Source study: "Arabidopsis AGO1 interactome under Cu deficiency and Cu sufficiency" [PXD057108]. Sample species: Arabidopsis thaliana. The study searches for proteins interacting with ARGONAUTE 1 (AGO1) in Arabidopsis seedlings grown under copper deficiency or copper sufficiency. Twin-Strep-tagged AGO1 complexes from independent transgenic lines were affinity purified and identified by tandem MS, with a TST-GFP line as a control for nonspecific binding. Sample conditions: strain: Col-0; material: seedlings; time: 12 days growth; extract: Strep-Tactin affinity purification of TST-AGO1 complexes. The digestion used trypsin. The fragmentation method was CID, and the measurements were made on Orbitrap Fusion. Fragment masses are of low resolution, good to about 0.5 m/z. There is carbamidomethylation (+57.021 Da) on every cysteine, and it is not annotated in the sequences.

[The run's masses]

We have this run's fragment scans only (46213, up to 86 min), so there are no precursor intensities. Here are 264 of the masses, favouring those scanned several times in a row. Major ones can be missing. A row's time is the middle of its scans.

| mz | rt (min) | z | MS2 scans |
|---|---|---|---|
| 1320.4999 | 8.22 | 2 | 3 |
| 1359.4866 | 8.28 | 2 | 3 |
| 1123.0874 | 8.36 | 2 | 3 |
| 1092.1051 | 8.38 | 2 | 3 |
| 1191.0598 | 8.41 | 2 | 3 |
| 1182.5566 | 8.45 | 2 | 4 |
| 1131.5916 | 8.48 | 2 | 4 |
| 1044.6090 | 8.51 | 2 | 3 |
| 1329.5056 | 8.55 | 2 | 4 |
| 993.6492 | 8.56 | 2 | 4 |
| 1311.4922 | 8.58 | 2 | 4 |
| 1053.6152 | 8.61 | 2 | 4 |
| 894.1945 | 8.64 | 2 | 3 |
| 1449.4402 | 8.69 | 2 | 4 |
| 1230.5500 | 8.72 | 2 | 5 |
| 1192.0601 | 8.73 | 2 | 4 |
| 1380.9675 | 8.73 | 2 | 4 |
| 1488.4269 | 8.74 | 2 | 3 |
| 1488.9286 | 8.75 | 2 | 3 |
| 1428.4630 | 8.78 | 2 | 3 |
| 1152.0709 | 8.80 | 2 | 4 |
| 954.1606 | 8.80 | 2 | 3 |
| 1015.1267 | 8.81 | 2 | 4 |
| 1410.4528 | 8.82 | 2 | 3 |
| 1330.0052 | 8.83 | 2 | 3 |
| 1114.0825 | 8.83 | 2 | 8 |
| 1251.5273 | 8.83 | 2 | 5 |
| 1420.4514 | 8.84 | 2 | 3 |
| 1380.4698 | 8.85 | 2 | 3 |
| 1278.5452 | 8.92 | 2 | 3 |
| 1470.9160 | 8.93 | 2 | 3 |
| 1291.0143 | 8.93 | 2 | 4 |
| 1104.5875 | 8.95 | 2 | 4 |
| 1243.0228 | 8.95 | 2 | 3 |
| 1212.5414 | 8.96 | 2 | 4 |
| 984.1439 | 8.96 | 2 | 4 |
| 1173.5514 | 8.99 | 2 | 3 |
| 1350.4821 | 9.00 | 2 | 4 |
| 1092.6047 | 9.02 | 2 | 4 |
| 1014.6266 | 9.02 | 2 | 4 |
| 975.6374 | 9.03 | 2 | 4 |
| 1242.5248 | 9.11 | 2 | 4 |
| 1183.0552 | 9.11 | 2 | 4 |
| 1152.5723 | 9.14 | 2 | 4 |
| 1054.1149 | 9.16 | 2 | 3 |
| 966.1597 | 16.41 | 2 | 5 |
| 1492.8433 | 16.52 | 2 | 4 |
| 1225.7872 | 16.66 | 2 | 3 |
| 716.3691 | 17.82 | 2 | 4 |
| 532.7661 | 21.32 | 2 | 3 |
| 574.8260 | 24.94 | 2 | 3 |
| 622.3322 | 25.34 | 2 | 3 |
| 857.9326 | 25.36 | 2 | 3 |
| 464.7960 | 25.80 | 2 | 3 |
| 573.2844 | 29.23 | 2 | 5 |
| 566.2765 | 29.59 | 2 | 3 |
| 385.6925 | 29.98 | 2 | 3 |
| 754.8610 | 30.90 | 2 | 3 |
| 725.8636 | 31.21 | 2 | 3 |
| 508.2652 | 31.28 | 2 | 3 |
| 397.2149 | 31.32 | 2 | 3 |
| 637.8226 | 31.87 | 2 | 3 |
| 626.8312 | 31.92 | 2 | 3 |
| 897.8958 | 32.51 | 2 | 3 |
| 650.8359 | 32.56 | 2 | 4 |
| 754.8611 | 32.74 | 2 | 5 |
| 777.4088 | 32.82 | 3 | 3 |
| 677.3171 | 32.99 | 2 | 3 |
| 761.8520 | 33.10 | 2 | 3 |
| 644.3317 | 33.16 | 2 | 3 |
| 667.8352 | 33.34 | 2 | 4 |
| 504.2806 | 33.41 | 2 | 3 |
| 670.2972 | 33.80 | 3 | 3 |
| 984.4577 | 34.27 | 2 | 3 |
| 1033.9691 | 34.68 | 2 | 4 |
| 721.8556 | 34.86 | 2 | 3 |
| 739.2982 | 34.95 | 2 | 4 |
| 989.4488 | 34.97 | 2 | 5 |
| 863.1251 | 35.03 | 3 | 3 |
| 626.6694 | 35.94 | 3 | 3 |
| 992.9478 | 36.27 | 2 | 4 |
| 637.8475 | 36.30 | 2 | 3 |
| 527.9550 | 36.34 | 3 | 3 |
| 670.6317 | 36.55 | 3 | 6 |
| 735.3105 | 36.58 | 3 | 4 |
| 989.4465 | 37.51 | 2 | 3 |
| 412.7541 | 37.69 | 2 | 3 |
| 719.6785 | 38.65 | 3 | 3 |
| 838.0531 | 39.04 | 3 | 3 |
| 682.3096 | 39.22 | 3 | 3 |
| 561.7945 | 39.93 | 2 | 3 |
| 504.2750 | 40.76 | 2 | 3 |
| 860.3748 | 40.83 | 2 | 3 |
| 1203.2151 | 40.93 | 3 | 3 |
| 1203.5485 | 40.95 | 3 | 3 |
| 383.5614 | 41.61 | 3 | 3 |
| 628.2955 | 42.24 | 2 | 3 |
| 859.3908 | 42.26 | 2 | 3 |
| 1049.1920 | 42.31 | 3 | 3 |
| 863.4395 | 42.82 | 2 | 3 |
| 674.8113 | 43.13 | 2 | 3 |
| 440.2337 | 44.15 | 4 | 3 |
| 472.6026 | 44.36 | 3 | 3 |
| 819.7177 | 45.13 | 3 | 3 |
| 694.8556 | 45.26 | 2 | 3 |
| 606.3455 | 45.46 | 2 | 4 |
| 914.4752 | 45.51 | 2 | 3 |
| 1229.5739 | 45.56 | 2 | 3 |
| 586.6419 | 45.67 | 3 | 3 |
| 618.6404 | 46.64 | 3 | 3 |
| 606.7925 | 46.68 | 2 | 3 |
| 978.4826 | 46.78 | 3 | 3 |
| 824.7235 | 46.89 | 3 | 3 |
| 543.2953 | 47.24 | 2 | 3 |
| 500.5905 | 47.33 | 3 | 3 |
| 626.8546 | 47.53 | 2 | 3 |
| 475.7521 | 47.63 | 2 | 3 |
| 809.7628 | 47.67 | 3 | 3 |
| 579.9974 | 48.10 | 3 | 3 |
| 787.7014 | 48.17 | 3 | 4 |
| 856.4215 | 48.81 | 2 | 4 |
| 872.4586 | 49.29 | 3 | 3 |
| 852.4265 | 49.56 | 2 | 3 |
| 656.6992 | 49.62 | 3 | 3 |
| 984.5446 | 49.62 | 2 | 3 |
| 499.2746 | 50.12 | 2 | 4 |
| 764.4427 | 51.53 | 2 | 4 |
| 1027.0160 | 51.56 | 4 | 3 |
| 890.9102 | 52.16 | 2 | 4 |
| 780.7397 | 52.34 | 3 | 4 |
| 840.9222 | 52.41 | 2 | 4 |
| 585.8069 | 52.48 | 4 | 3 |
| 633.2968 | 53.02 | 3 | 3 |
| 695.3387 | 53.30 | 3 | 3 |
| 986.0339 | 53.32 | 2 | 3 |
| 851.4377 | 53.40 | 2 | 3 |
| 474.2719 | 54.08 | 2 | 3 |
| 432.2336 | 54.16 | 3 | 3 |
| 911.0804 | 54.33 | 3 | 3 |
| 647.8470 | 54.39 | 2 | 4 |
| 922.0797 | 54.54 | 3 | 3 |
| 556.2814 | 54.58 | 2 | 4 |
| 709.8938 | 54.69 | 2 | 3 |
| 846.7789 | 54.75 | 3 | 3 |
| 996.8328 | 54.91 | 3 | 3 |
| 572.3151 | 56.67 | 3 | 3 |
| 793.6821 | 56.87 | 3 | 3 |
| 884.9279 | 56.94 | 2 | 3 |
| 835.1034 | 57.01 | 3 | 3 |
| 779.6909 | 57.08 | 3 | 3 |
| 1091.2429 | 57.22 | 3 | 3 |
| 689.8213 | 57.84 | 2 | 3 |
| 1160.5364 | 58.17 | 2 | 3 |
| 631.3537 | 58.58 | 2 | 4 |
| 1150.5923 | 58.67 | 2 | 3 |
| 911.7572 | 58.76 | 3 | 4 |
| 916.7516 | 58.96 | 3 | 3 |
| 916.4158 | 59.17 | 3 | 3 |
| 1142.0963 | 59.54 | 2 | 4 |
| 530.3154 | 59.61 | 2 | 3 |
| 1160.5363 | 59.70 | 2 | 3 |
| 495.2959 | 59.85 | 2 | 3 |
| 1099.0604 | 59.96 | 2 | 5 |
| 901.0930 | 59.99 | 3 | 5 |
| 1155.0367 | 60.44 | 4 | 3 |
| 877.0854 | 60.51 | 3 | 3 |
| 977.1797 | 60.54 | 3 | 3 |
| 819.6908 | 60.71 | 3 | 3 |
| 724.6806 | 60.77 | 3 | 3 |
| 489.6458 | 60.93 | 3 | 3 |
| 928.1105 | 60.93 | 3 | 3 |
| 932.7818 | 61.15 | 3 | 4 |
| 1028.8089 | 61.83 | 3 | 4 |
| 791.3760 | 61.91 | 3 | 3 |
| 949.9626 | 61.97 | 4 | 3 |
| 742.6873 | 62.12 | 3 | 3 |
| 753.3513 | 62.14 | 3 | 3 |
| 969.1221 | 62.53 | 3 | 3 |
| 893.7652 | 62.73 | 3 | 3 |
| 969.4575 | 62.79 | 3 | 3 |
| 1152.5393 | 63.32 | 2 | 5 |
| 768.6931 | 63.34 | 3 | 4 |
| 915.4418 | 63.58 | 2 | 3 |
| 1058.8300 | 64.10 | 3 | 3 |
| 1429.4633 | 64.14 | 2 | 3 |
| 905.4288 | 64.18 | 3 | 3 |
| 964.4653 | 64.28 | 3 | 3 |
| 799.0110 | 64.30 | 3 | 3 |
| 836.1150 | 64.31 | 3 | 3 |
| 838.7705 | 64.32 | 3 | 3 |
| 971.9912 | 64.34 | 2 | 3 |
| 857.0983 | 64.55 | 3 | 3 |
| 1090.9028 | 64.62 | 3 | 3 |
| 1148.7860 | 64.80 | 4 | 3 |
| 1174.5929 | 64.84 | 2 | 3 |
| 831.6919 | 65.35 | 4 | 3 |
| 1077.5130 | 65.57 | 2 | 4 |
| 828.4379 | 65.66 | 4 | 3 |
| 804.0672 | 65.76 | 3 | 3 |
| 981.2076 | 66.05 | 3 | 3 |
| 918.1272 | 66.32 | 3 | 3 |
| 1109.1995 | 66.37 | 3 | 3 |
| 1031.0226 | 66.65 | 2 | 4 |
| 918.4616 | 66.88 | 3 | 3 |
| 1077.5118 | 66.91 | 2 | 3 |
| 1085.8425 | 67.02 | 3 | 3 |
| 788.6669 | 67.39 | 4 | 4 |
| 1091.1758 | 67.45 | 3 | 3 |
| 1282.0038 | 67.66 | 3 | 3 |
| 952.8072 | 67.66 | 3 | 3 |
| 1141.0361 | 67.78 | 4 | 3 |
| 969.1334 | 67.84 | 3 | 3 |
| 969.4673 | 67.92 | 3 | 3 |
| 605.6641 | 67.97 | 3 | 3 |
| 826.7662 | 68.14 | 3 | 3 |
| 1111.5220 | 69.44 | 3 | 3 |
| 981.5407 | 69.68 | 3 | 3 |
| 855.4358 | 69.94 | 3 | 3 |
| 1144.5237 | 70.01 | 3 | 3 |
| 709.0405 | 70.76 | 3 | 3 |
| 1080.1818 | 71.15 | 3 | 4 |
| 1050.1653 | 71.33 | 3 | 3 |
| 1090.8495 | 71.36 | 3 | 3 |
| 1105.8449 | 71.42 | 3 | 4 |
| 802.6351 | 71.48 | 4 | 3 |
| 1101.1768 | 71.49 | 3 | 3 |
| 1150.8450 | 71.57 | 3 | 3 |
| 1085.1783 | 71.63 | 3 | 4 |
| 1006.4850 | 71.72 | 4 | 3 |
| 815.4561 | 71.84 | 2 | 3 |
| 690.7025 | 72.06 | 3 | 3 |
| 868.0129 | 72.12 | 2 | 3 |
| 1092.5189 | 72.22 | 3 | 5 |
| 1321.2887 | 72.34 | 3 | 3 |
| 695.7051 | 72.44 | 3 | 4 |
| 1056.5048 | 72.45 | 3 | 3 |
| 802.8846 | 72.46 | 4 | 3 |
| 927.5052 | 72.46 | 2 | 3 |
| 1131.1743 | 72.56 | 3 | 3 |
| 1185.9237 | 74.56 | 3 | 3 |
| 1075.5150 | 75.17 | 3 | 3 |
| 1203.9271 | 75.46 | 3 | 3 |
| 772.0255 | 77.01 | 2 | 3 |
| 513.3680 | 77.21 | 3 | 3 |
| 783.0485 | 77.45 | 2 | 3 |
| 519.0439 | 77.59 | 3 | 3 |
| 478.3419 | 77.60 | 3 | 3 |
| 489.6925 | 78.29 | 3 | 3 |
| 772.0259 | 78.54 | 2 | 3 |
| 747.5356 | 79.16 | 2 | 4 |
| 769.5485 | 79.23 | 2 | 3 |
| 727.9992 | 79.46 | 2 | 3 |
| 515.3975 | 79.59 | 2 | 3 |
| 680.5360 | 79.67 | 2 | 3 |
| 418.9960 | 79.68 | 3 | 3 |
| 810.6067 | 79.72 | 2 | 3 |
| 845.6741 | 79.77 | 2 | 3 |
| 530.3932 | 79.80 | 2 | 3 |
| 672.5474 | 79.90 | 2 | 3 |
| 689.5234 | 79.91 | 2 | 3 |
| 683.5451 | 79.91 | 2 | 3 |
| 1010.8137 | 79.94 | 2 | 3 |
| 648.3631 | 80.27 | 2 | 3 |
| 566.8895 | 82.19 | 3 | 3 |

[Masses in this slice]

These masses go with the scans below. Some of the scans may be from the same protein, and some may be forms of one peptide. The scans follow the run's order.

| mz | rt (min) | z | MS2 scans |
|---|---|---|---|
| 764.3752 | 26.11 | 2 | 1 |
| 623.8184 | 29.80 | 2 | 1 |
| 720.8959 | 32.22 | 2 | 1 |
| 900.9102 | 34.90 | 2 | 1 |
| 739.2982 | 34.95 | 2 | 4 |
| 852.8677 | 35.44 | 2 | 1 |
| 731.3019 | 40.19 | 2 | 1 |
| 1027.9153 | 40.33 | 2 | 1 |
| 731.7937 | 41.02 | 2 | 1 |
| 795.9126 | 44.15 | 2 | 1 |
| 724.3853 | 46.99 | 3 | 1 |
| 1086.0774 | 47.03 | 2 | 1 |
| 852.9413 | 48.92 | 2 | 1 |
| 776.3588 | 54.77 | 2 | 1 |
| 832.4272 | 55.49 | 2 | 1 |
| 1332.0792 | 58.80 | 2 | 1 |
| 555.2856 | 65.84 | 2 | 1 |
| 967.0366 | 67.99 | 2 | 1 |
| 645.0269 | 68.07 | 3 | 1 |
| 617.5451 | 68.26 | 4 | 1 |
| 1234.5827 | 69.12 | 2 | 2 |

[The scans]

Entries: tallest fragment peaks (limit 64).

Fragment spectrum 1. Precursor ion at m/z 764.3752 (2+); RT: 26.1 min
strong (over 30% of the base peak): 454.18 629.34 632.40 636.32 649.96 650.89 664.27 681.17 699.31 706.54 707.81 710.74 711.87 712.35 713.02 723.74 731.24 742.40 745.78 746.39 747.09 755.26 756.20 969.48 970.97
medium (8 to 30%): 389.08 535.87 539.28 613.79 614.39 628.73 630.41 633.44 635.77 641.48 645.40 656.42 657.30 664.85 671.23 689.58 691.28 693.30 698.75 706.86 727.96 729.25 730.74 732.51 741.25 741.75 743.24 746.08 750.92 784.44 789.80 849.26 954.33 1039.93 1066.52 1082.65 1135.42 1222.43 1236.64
Assignments: 656.42 -> y6, 784.44 -> y7, 969.48 -> y9, 1082.65 -> y10, 613.79 -> y12^2, 664.27 -> y13^2, 707.81 -> y14^2, 389.08 -> b4, 1066.52 -> b11, 755.26 -> precursor-18^2, 756.20 -> precursor-17^2
Leading candidate: LSTSGLGQQGHEGEK
Reliability: 0.99

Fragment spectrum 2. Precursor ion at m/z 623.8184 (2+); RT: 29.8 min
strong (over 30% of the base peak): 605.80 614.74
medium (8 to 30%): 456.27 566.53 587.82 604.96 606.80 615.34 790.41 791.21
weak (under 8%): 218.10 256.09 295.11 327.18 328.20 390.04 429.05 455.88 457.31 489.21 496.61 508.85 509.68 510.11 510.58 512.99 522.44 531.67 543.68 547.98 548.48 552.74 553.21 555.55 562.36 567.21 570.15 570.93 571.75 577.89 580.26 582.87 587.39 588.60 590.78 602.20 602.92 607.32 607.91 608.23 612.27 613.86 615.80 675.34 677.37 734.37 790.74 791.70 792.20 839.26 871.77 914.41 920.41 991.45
Assignments: none made
Leading candidate: unassigned

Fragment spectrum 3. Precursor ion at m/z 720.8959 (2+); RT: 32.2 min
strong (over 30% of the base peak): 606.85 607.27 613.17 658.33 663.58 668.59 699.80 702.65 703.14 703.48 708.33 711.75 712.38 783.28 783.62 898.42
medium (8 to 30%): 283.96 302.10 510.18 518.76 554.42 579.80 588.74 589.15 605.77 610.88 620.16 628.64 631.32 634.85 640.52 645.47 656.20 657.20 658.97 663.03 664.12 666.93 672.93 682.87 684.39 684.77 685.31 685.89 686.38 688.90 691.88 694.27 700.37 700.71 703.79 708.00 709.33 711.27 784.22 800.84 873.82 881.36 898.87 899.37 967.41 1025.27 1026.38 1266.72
Assignments: 783.62 -> y7, 898.42 -> y8, 1026.38 -> y9, 634.85 -> y11^2, 685.31 -> y12^2, 302.10 -> b3, 658.33 -> b6, 1266.72 -> b12, 283.96 -> b3-18, 711.75 -> precursor-18^2
Leading candidate: ATELKDPNGQVLR
Reliability: 0.99

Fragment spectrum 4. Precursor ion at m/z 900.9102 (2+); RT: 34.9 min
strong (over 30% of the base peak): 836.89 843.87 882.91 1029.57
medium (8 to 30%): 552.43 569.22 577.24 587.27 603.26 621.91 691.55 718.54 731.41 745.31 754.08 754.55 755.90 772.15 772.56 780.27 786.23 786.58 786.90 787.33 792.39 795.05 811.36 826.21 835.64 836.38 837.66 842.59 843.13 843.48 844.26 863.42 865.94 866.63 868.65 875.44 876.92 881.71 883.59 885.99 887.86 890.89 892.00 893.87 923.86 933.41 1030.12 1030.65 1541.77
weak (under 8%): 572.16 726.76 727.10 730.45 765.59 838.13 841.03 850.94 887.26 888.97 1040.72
Assignments: none made
Leading candidate: no confident match

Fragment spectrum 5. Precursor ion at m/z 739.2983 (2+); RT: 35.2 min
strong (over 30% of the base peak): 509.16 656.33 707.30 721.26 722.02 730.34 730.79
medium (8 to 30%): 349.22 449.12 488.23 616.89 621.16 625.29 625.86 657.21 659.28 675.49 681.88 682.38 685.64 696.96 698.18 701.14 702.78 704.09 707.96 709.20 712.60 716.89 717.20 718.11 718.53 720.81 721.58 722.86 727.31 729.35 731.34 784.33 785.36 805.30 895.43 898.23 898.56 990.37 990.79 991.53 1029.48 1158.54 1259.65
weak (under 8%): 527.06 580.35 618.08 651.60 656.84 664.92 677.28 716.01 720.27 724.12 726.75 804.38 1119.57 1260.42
Assignments: 349.22 -> y3, 509.16 -> y4, 656.33 -> y5, 727.31 -> y6, 784.33 -> y7, 898.23 -> y8, 1029.48 -> y9, 1158.54 -> y10, 1259.65 -> y11, 704.09 -> y12^2, 449.12 -> b4, 580.35 -> b5, 677.28 -> b6-17, 804.38 -> b8-18, 805.30 -> b8-17, 730.34 -> precursor-18^2, 785.36 -> y7 iso1
Leading candidate: AM[+15.9949]TEMNGAFCSSR
Reliability: 0.99

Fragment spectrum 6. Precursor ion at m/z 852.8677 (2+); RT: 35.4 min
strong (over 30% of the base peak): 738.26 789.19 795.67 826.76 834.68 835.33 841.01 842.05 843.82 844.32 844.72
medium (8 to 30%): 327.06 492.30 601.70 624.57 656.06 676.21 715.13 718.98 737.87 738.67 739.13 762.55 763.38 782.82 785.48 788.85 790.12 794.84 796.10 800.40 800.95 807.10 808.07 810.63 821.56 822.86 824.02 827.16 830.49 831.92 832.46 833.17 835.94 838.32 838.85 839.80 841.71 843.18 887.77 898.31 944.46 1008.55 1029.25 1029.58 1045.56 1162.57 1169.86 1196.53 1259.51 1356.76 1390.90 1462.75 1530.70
Relative to scan 5, this peptide measures about 227.14 Da heavier. Shared peaks include scan 5's y5, y8, y9 and y11. Moved by the same mass: scan 5's b4 to 676.21 (b6 here), b5 to 807.10 (b7 here).
Assignments: 656.06 -> y5, 898.31 -> y8, 1029.58 -> y9, 1259.51 -> y11, 676.21 -> b6, 807.10 -> b7, 1196.53 -> b11, 1530.70 -> b14, 789.19 -> b7-18, 843.82 -> precursor-18^2, 790.12 -> b7-18 iso1
Leading candidate: SRAMTEMNGAFCSSR
Reliability: 0.99

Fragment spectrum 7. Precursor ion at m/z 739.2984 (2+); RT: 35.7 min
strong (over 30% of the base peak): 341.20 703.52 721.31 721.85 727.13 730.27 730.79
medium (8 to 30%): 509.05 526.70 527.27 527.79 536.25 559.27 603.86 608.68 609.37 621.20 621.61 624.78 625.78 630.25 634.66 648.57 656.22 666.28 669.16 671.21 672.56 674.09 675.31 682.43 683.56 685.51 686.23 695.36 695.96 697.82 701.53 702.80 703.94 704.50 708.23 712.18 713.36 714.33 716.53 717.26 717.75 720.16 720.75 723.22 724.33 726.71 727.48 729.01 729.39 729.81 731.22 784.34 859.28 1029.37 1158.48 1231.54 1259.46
Same precursor as scan 5. Recurring here: that scan's y4, y5, y6, y7, y9, y10 and y11.
Assignments: 509.05 -> y4, 656.22 -> y5, 727.13 -> y6, 784.34 -> y7, 1029.37 -> y9, 1158.48 -> y10, 1259.46 -> y11, 630.25 -> y11^2, 703.52 -> y12^2, 730.27 -> precursor-18^2
Leading candidate: AM[+15.9949]TEMNGAFCSSR
Reliability: 0.99

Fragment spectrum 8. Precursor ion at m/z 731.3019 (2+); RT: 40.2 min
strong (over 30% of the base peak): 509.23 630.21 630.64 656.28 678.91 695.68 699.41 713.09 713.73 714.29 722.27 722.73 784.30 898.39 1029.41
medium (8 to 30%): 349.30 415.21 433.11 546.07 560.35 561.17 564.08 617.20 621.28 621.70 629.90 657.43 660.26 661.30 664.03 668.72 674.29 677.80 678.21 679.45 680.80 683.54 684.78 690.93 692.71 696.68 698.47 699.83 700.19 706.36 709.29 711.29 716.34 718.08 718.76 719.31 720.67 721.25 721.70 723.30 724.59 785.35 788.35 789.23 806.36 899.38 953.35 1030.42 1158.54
Against scan 5, this peptide measures about 15.99 Da lighter. Shared peaks include scan 5's y3, y4, y5, y7, y8, y9 and y10. Shifted by that mass, divided by the ion's charge: that scan's b4 to 433.11, b5 to 564.08, y12^2 to 695.68.
Assignments: 349.30 -> y3, 509.23 -> y4, 656.28 -> y5, 784.30 -> y7, 898.39 -> y8, 1029.41 -> y9, 1158.54 -> y10, 630.21 -> y11^2, 695.68 -> y12^2, 433.11 -> b4, 564.08 -> b5, 678.21 -> b6, 806.36 -> b8, 953.35 -> b9, 709.29 -> y6-18, 415.21 -> b4-18, 660.26 -> b6-18, 788.35 -> b8-18, 789.23 -> b8-17, 722.27 -> precursor-18^2, 657.43 -> y5 iso1, 785.35 -> y7 iso1, 899.38 -> y8 iso1, 1030.42 -> y9 iso1
Leading candidate: AMTEMNGAFCSSR
Reliability: 0.99

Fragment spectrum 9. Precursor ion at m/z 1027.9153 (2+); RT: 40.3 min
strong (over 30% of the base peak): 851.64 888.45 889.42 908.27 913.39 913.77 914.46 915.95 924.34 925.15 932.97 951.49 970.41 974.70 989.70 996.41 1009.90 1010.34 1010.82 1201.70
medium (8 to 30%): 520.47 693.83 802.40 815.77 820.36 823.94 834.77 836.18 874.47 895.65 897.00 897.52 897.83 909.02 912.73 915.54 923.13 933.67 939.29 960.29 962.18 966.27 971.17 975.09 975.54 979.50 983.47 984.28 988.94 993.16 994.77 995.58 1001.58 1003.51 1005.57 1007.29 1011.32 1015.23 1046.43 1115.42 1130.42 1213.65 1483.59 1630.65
Assignments: 888.45 -> y8, 1130.42 -> y10, 1201.70 -> y11, 520.47 -> b5, 1483.59 -> b14, 1630.65 -> b15, 836.18 -> b8-18, 889.42 -> y8 iso1
Leading candidate: GQGYNNGYANQDSNM[+15.9949]YATA
Reliability: 0.70
Lower-ranked matches: another sequence or form 0.30

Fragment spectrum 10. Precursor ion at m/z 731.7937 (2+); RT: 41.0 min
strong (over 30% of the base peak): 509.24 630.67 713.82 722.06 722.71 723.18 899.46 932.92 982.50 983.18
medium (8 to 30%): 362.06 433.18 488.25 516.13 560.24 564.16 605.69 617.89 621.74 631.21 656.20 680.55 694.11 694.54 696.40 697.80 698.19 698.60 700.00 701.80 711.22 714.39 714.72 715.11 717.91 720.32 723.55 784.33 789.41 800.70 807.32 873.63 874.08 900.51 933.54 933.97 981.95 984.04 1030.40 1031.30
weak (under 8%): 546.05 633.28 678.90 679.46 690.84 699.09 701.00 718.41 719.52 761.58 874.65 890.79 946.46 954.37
Compared with scan 8, this peptide measures about 0.98 Da heavier. The peaks in common include scan 8's b4, b5, y4, y5, y7 and y11^2.
Assignments: 509.24 -> y4, 656.20 -> y5, 784.33 -> y7, 899.46 -> y8, 1030.40 -> y9, 630.67 -> y11^2, 696.40 -> y12^2, 433.18 -> b4, 564.16 -> b5, 807.32 -> b8, 954.37 -> b9, 722.71 -> precursor-18^2, 900.51 -> y8 iso1, 1031.30 -> y9 iso1
Leading candidate: AMTEMN[+0.9840]GAFCSSR
Reliability: 0.99

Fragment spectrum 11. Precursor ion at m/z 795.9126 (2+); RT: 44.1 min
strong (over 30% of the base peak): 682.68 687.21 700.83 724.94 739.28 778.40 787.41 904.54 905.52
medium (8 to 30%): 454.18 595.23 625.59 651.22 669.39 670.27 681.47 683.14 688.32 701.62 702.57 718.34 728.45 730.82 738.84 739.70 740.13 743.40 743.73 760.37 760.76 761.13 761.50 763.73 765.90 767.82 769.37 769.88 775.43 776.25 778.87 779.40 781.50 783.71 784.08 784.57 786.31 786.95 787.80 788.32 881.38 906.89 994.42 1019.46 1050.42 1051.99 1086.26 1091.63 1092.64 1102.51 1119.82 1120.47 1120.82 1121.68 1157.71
Assignments: 904.54 -> y9, 687.21 -> b7, 718.34 -> y7-18, 454.18 -> b5-18, 669.39 -> b7-18, 786.95 -> precursor-18^2, 688.32 -> b7 iso1, 905.52 -> y9 iso1
Leading candidate: EASALSQPATFAQAAK
Reliability: 0.60
Lower-ranked matches: another sequence or form 0.40

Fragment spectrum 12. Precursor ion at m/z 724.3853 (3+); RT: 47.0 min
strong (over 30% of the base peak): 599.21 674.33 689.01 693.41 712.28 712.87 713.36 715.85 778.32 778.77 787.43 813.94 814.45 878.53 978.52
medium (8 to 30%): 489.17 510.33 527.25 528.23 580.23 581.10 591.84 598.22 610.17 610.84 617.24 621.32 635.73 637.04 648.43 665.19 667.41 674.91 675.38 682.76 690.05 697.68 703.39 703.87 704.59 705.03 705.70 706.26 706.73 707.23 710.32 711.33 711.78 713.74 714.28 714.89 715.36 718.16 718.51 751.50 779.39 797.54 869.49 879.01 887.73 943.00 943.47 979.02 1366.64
Assignments: 489.17 -> y4, 617.24 -> y5, 674.33 -> y6, 787.43 -> y7, 778.77 -> y15^2, 813.94 -> y16^2, 878.53 -> y17^2, 943.47 -> y18^2, 978.52 -> y19^2, 527.25 -> b5-18, 528.23 -> b5-17, 598.22 -> b6-18, 711.33 -> b7-18, 712.28 -> b7-17, 580.23 -> y11^2 or y17-18^3, 869.49 -> y8-17 or y17-18^2, 718.51 -> precursor-18^3
Leading candidate: QSAEEAIGNLNGTVIGKNTVR
Reliability: 0.99

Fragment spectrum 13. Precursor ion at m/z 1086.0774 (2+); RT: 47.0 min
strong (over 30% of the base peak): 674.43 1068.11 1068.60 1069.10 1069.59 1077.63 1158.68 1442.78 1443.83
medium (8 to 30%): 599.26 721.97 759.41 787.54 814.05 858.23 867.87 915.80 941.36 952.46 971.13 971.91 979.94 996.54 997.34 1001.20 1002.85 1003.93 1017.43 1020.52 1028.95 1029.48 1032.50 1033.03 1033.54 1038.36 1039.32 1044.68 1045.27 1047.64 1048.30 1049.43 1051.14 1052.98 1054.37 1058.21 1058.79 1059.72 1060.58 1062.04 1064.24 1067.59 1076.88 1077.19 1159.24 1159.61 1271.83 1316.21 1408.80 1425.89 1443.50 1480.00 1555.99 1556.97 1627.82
The same neutral mass as scan 12, in a different charge state and at about the same time. Shared peaks include scan 12's y6, y7 and y16^2.
Assignments: 674.43 -> y6, 787.54 -> y7, 1044.68 -> y10, 1158.68 -> y11, 1271.83 -> y12, 1442.78 -> y14, 721.97 -> y14^2, 1555.99 -> y15, 814.05 -> y16^2, 599.26 -> b6-17, 996.54 -> b10-17, 1077.19 -> precursor-18^2, 1556.97 -> y15 iso1
Leading candidate: QSAEEAIGNLNGTVIGKNTVR
Reliability: 0.90

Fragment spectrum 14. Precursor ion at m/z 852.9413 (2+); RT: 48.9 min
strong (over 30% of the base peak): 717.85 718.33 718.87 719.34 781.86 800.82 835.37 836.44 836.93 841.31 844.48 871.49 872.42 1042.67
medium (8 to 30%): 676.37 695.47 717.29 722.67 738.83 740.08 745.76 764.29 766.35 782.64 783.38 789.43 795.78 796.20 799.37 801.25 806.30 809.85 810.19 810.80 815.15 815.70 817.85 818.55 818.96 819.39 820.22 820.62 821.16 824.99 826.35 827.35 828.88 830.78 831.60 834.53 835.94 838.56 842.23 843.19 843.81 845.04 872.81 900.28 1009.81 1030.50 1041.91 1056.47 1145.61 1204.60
Assignments: 844.48 -> y8, 1030.50 -> y10
Leading candidate: CDRRSVSIGDEALVK
Reliability: 0.50
Lower-ranked matches: another sequence or form 0.50

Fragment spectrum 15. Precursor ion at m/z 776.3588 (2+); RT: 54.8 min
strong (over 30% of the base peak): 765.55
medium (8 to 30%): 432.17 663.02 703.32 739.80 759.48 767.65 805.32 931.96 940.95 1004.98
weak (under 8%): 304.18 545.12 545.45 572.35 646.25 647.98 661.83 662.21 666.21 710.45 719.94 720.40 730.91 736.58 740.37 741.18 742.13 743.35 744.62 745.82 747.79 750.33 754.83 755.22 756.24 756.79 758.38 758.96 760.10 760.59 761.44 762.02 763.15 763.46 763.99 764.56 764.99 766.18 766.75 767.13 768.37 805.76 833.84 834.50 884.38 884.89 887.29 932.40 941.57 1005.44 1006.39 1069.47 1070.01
Assignments: 663.02 -> y5, 1004.98 -> y8, 662.21 -> b6
Leading candidate: NFADVDNLENCIK
Reliability: 0.90

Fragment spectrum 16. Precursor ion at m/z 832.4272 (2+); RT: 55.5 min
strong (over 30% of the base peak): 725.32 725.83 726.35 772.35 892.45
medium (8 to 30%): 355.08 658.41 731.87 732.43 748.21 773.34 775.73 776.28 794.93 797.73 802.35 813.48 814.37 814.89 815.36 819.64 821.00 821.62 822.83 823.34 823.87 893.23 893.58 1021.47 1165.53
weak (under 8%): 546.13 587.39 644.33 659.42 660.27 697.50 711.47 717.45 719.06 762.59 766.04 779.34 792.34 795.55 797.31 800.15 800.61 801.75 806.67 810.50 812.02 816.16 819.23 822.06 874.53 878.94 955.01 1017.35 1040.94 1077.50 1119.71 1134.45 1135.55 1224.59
Assignments: 658.41 -> y6, 1077.50 -> y10, 1224.59 -> y11, 725.83 -> y13^2, 587.39 -> b5, 644.33 -> b6, 823.34 -> precursor-18^2
Leading candidate: LTPQFGFSQSPIGER
Reliability: 0.95

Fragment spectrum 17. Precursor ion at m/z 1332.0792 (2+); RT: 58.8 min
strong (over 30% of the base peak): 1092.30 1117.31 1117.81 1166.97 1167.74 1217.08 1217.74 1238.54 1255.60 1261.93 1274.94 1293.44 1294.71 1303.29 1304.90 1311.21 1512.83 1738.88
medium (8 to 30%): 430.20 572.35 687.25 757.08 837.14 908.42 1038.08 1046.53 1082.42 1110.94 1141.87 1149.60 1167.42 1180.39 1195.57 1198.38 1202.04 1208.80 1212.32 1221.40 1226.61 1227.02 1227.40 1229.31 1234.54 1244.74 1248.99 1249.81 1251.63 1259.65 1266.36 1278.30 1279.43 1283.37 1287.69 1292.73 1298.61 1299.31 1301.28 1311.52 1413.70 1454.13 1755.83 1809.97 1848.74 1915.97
Assignments: 430.20 -> y5, 572.35 -> y7, 1294.71 -> y14, 1738.88 -> y18, 1809.97 -> y19, 1167.42 -> b11, 1848.74 -> b17, 908.42 -> b9-17, 1149.60 -> b11-18
Leading candidate: GQGYNNGYANQDSNMYATAAAAVPGAS
Reliability: 0.90

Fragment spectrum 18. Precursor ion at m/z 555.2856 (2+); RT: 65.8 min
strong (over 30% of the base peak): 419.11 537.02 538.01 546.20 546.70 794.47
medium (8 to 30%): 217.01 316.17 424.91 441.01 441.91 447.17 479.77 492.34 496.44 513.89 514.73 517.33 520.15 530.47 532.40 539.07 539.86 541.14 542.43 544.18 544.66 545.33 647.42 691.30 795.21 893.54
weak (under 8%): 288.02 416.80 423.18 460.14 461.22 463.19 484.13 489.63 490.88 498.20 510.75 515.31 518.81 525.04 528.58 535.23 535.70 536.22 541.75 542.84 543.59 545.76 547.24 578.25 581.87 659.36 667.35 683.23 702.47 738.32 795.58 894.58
Assignments: 419.11 -> y3, 532.40 -> y4, 647.42 -> y5, 794.47 -> y6, 893.54 -> y7, 217.01 -> b2, 316.17 -> b3, 463.19 -> b4, 578.25 -> b5, 691.30 -> b6, 515.31 -> y4-17, 546.70 -> precursor-18^2, 894.58 -> y7 iso1
Leading candidate: TDVFDLPFR
Reliability: 0.99

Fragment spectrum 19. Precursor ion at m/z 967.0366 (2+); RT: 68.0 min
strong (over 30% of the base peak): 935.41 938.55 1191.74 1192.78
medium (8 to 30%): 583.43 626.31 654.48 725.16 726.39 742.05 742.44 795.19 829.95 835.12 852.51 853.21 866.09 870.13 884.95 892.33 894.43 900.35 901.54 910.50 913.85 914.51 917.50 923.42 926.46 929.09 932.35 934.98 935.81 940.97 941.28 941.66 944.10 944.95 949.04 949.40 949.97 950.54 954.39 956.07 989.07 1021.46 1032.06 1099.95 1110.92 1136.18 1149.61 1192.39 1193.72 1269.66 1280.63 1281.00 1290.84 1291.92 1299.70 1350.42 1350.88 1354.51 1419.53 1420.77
Assignments: 583.43 -> y5, 654.48 -> y6, 852.51 -> y8, 1191.74 -> y11, 1290.84 -> y12, 742.44 -> b7, 1350.88 -> b13, 626.31 -> b6-17, 1291.92 -> y12 iso1
Leading candidate: TANNLEVPLEVVAPLEPK
Reliability: 0.90

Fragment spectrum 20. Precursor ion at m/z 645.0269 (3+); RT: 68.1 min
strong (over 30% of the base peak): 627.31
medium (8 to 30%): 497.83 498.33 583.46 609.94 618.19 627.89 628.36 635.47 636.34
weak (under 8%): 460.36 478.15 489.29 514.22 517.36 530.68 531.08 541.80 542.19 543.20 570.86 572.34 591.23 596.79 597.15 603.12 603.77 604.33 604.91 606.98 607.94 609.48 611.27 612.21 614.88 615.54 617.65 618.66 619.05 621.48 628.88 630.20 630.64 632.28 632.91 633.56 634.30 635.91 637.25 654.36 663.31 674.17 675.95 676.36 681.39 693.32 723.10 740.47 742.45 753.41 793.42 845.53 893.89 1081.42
The same neutral mass as scan 19, in a different charge state and at about the same time. Shared peaks include scan 19's b7, y5 and y6.
Assignments: 583.46 -> y5, 654.36 -> y6, 753.41 -> y7, 514.22 -> b5, 742.45 -> b7, 636.34 -> y6-18, 637.25 -> y6-18 iso1
Leading candidate: TANNLEVPLEVVAPLEPK
Reliability: 0.90

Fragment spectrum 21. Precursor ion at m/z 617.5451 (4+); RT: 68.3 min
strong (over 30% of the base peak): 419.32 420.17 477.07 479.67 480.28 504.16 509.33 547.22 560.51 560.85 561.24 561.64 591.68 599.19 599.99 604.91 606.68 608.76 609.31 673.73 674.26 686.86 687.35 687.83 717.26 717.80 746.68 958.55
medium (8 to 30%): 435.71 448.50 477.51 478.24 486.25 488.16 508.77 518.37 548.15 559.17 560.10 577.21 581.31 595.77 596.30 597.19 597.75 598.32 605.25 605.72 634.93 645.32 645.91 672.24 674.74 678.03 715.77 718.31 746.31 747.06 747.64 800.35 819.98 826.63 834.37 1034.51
Assignments: 419.32 -> y3, 547.22 -> y4, 958.55 -> y8, 645.32 -> y11^2, 673.73 -> y12^2, 717.80 -> y13^2, 834.37 -> y15^2, 488.16 -> b5, 559.17 -> b6, 672.24 -> b7, 800.35 -> b8, 1034.51 -> b10, 561.64 -> b11^2
Leading candidate: SAAEEALQSFSGVTMPNAEQPFR
Reliability: 0.99

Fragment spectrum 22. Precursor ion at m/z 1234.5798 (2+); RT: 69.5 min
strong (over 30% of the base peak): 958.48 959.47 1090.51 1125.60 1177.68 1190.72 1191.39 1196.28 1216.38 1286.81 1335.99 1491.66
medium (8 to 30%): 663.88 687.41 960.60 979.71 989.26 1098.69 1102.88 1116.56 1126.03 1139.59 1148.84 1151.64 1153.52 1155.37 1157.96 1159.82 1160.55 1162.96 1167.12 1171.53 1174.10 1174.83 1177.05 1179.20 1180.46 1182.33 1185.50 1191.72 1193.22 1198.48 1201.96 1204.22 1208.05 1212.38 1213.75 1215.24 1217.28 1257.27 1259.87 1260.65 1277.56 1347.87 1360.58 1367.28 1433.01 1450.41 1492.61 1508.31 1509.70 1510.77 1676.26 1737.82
Assignments: 959.47 -> y8, 1090.51 -> y9, 1347.87 -> y12, 1277.56 -> b13, 1509.70 -> b15, 1160.55 -> b12-18, 1360.58 -> b14-18, 1491.66 -> b15-18, 1191.39 -> y10 or y22^2, 960.60 -> y8 iso1, 1492.61 -> b15-18 iso1
Leading candidate: SAAEEALQSFSGVTMPN[+0.9840]AEQPFR
Reliability: 0.35
Lower-ranked matches: SAAEEALQSFSGVTMPNAEQ[+0.9840]PFR 0.25; another sequence or form 0.40

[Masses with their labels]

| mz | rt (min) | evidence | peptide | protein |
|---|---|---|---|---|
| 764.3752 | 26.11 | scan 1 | LSTSGLGQQGHEGEK | ARF8 |
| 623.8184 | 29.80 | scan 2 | unknown | - |
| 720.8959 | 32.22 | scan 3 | ATELKDPNGQVLR | NEDD1 |
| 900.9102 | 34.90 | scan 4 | unknown | - |
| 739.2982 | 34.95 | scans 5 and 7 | AM[+15.9949]TEMNGAFCSSR | RBP47A |
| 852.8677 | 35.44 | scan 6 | SRAMTEMNGAFCSSR | RBP47A |
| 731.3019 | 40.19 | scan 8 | AMTEMNGAFCSSR | RBP47A |
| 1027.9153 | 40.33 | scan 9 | GQGYNNGYANQDSNM[+15.9949]YATA (uncertain) | RBP47A, if the peptide is right |
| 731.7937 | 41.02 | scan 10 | AMTEMN[+0.9840]GAFCSSR | RBP47A |
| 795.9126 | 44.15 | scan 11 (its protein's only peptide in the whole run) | EASALSQPATFAQAAK (uncertain) | GET1, if the peptide is right (rests on one peptide) |
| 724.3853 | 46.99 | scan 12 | QSAEEAIGNLNGTVIGKNTVR | RBP47A |
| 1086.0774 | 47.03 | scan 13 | QSAEEAIGNLNGTVIGKNTVR | RBP47A |
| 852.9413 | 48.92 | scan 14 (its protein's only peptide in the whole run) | CDRRSVSIGDEALVK (uncertain) | At1g47056, if the peptide is right (rests on one peptide) |
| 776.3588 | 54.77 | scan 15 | NFADVDNLENCIK | Afadin/alpha-actinin-binding protein (Q8GW47) |
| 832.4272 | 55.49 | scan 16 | LTPQFGFSQSPIGER | Afadin/alpha-actinin-binding protein (Q8GW47) |
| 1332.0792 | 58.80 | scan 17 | GQGYNNGYANQDSNMYATAAAAVPGAS | RBP47A |
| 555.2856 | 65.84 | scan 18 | TDVFDLPFR | Afadin/alpha-actinin-binding protein (Q8GW47) |
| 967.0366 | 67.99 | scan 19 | TANNLEVPLEVVAPLEPK | FPGS2 |
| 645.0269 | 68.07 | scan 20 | TANNLEVPLEVVAPLEPK | FPGS2 |
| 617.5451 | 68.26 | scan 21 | SAAEEALQSFSGVTMPNAEQPFR | RBP47A |
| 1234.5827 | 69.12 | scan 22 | SAAEEALQSFSGVTMPN[+0.9840]AEQPFR (only a guess) | RBP47A, if the peptide is right |

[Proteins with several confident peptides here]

- Scans 5, 6, 7, 8, 10, 12, 13, 17 and 21: 5 peptides of Polyadenylate-binding protein RBP47A (RBP47A, F4I3B3). These scans cover residues 171-193, 269-283, 373-393 and 419-445 of its 445 residues. Scans 9 and 22 may belong here too.
- Scans 15, 16 and 18: 3 peptides of Afadin/alpha-actinin-binding protein (At2g18876, Q8GW47). These scans cover residues 12-39 and 287-295 of its 382 residues.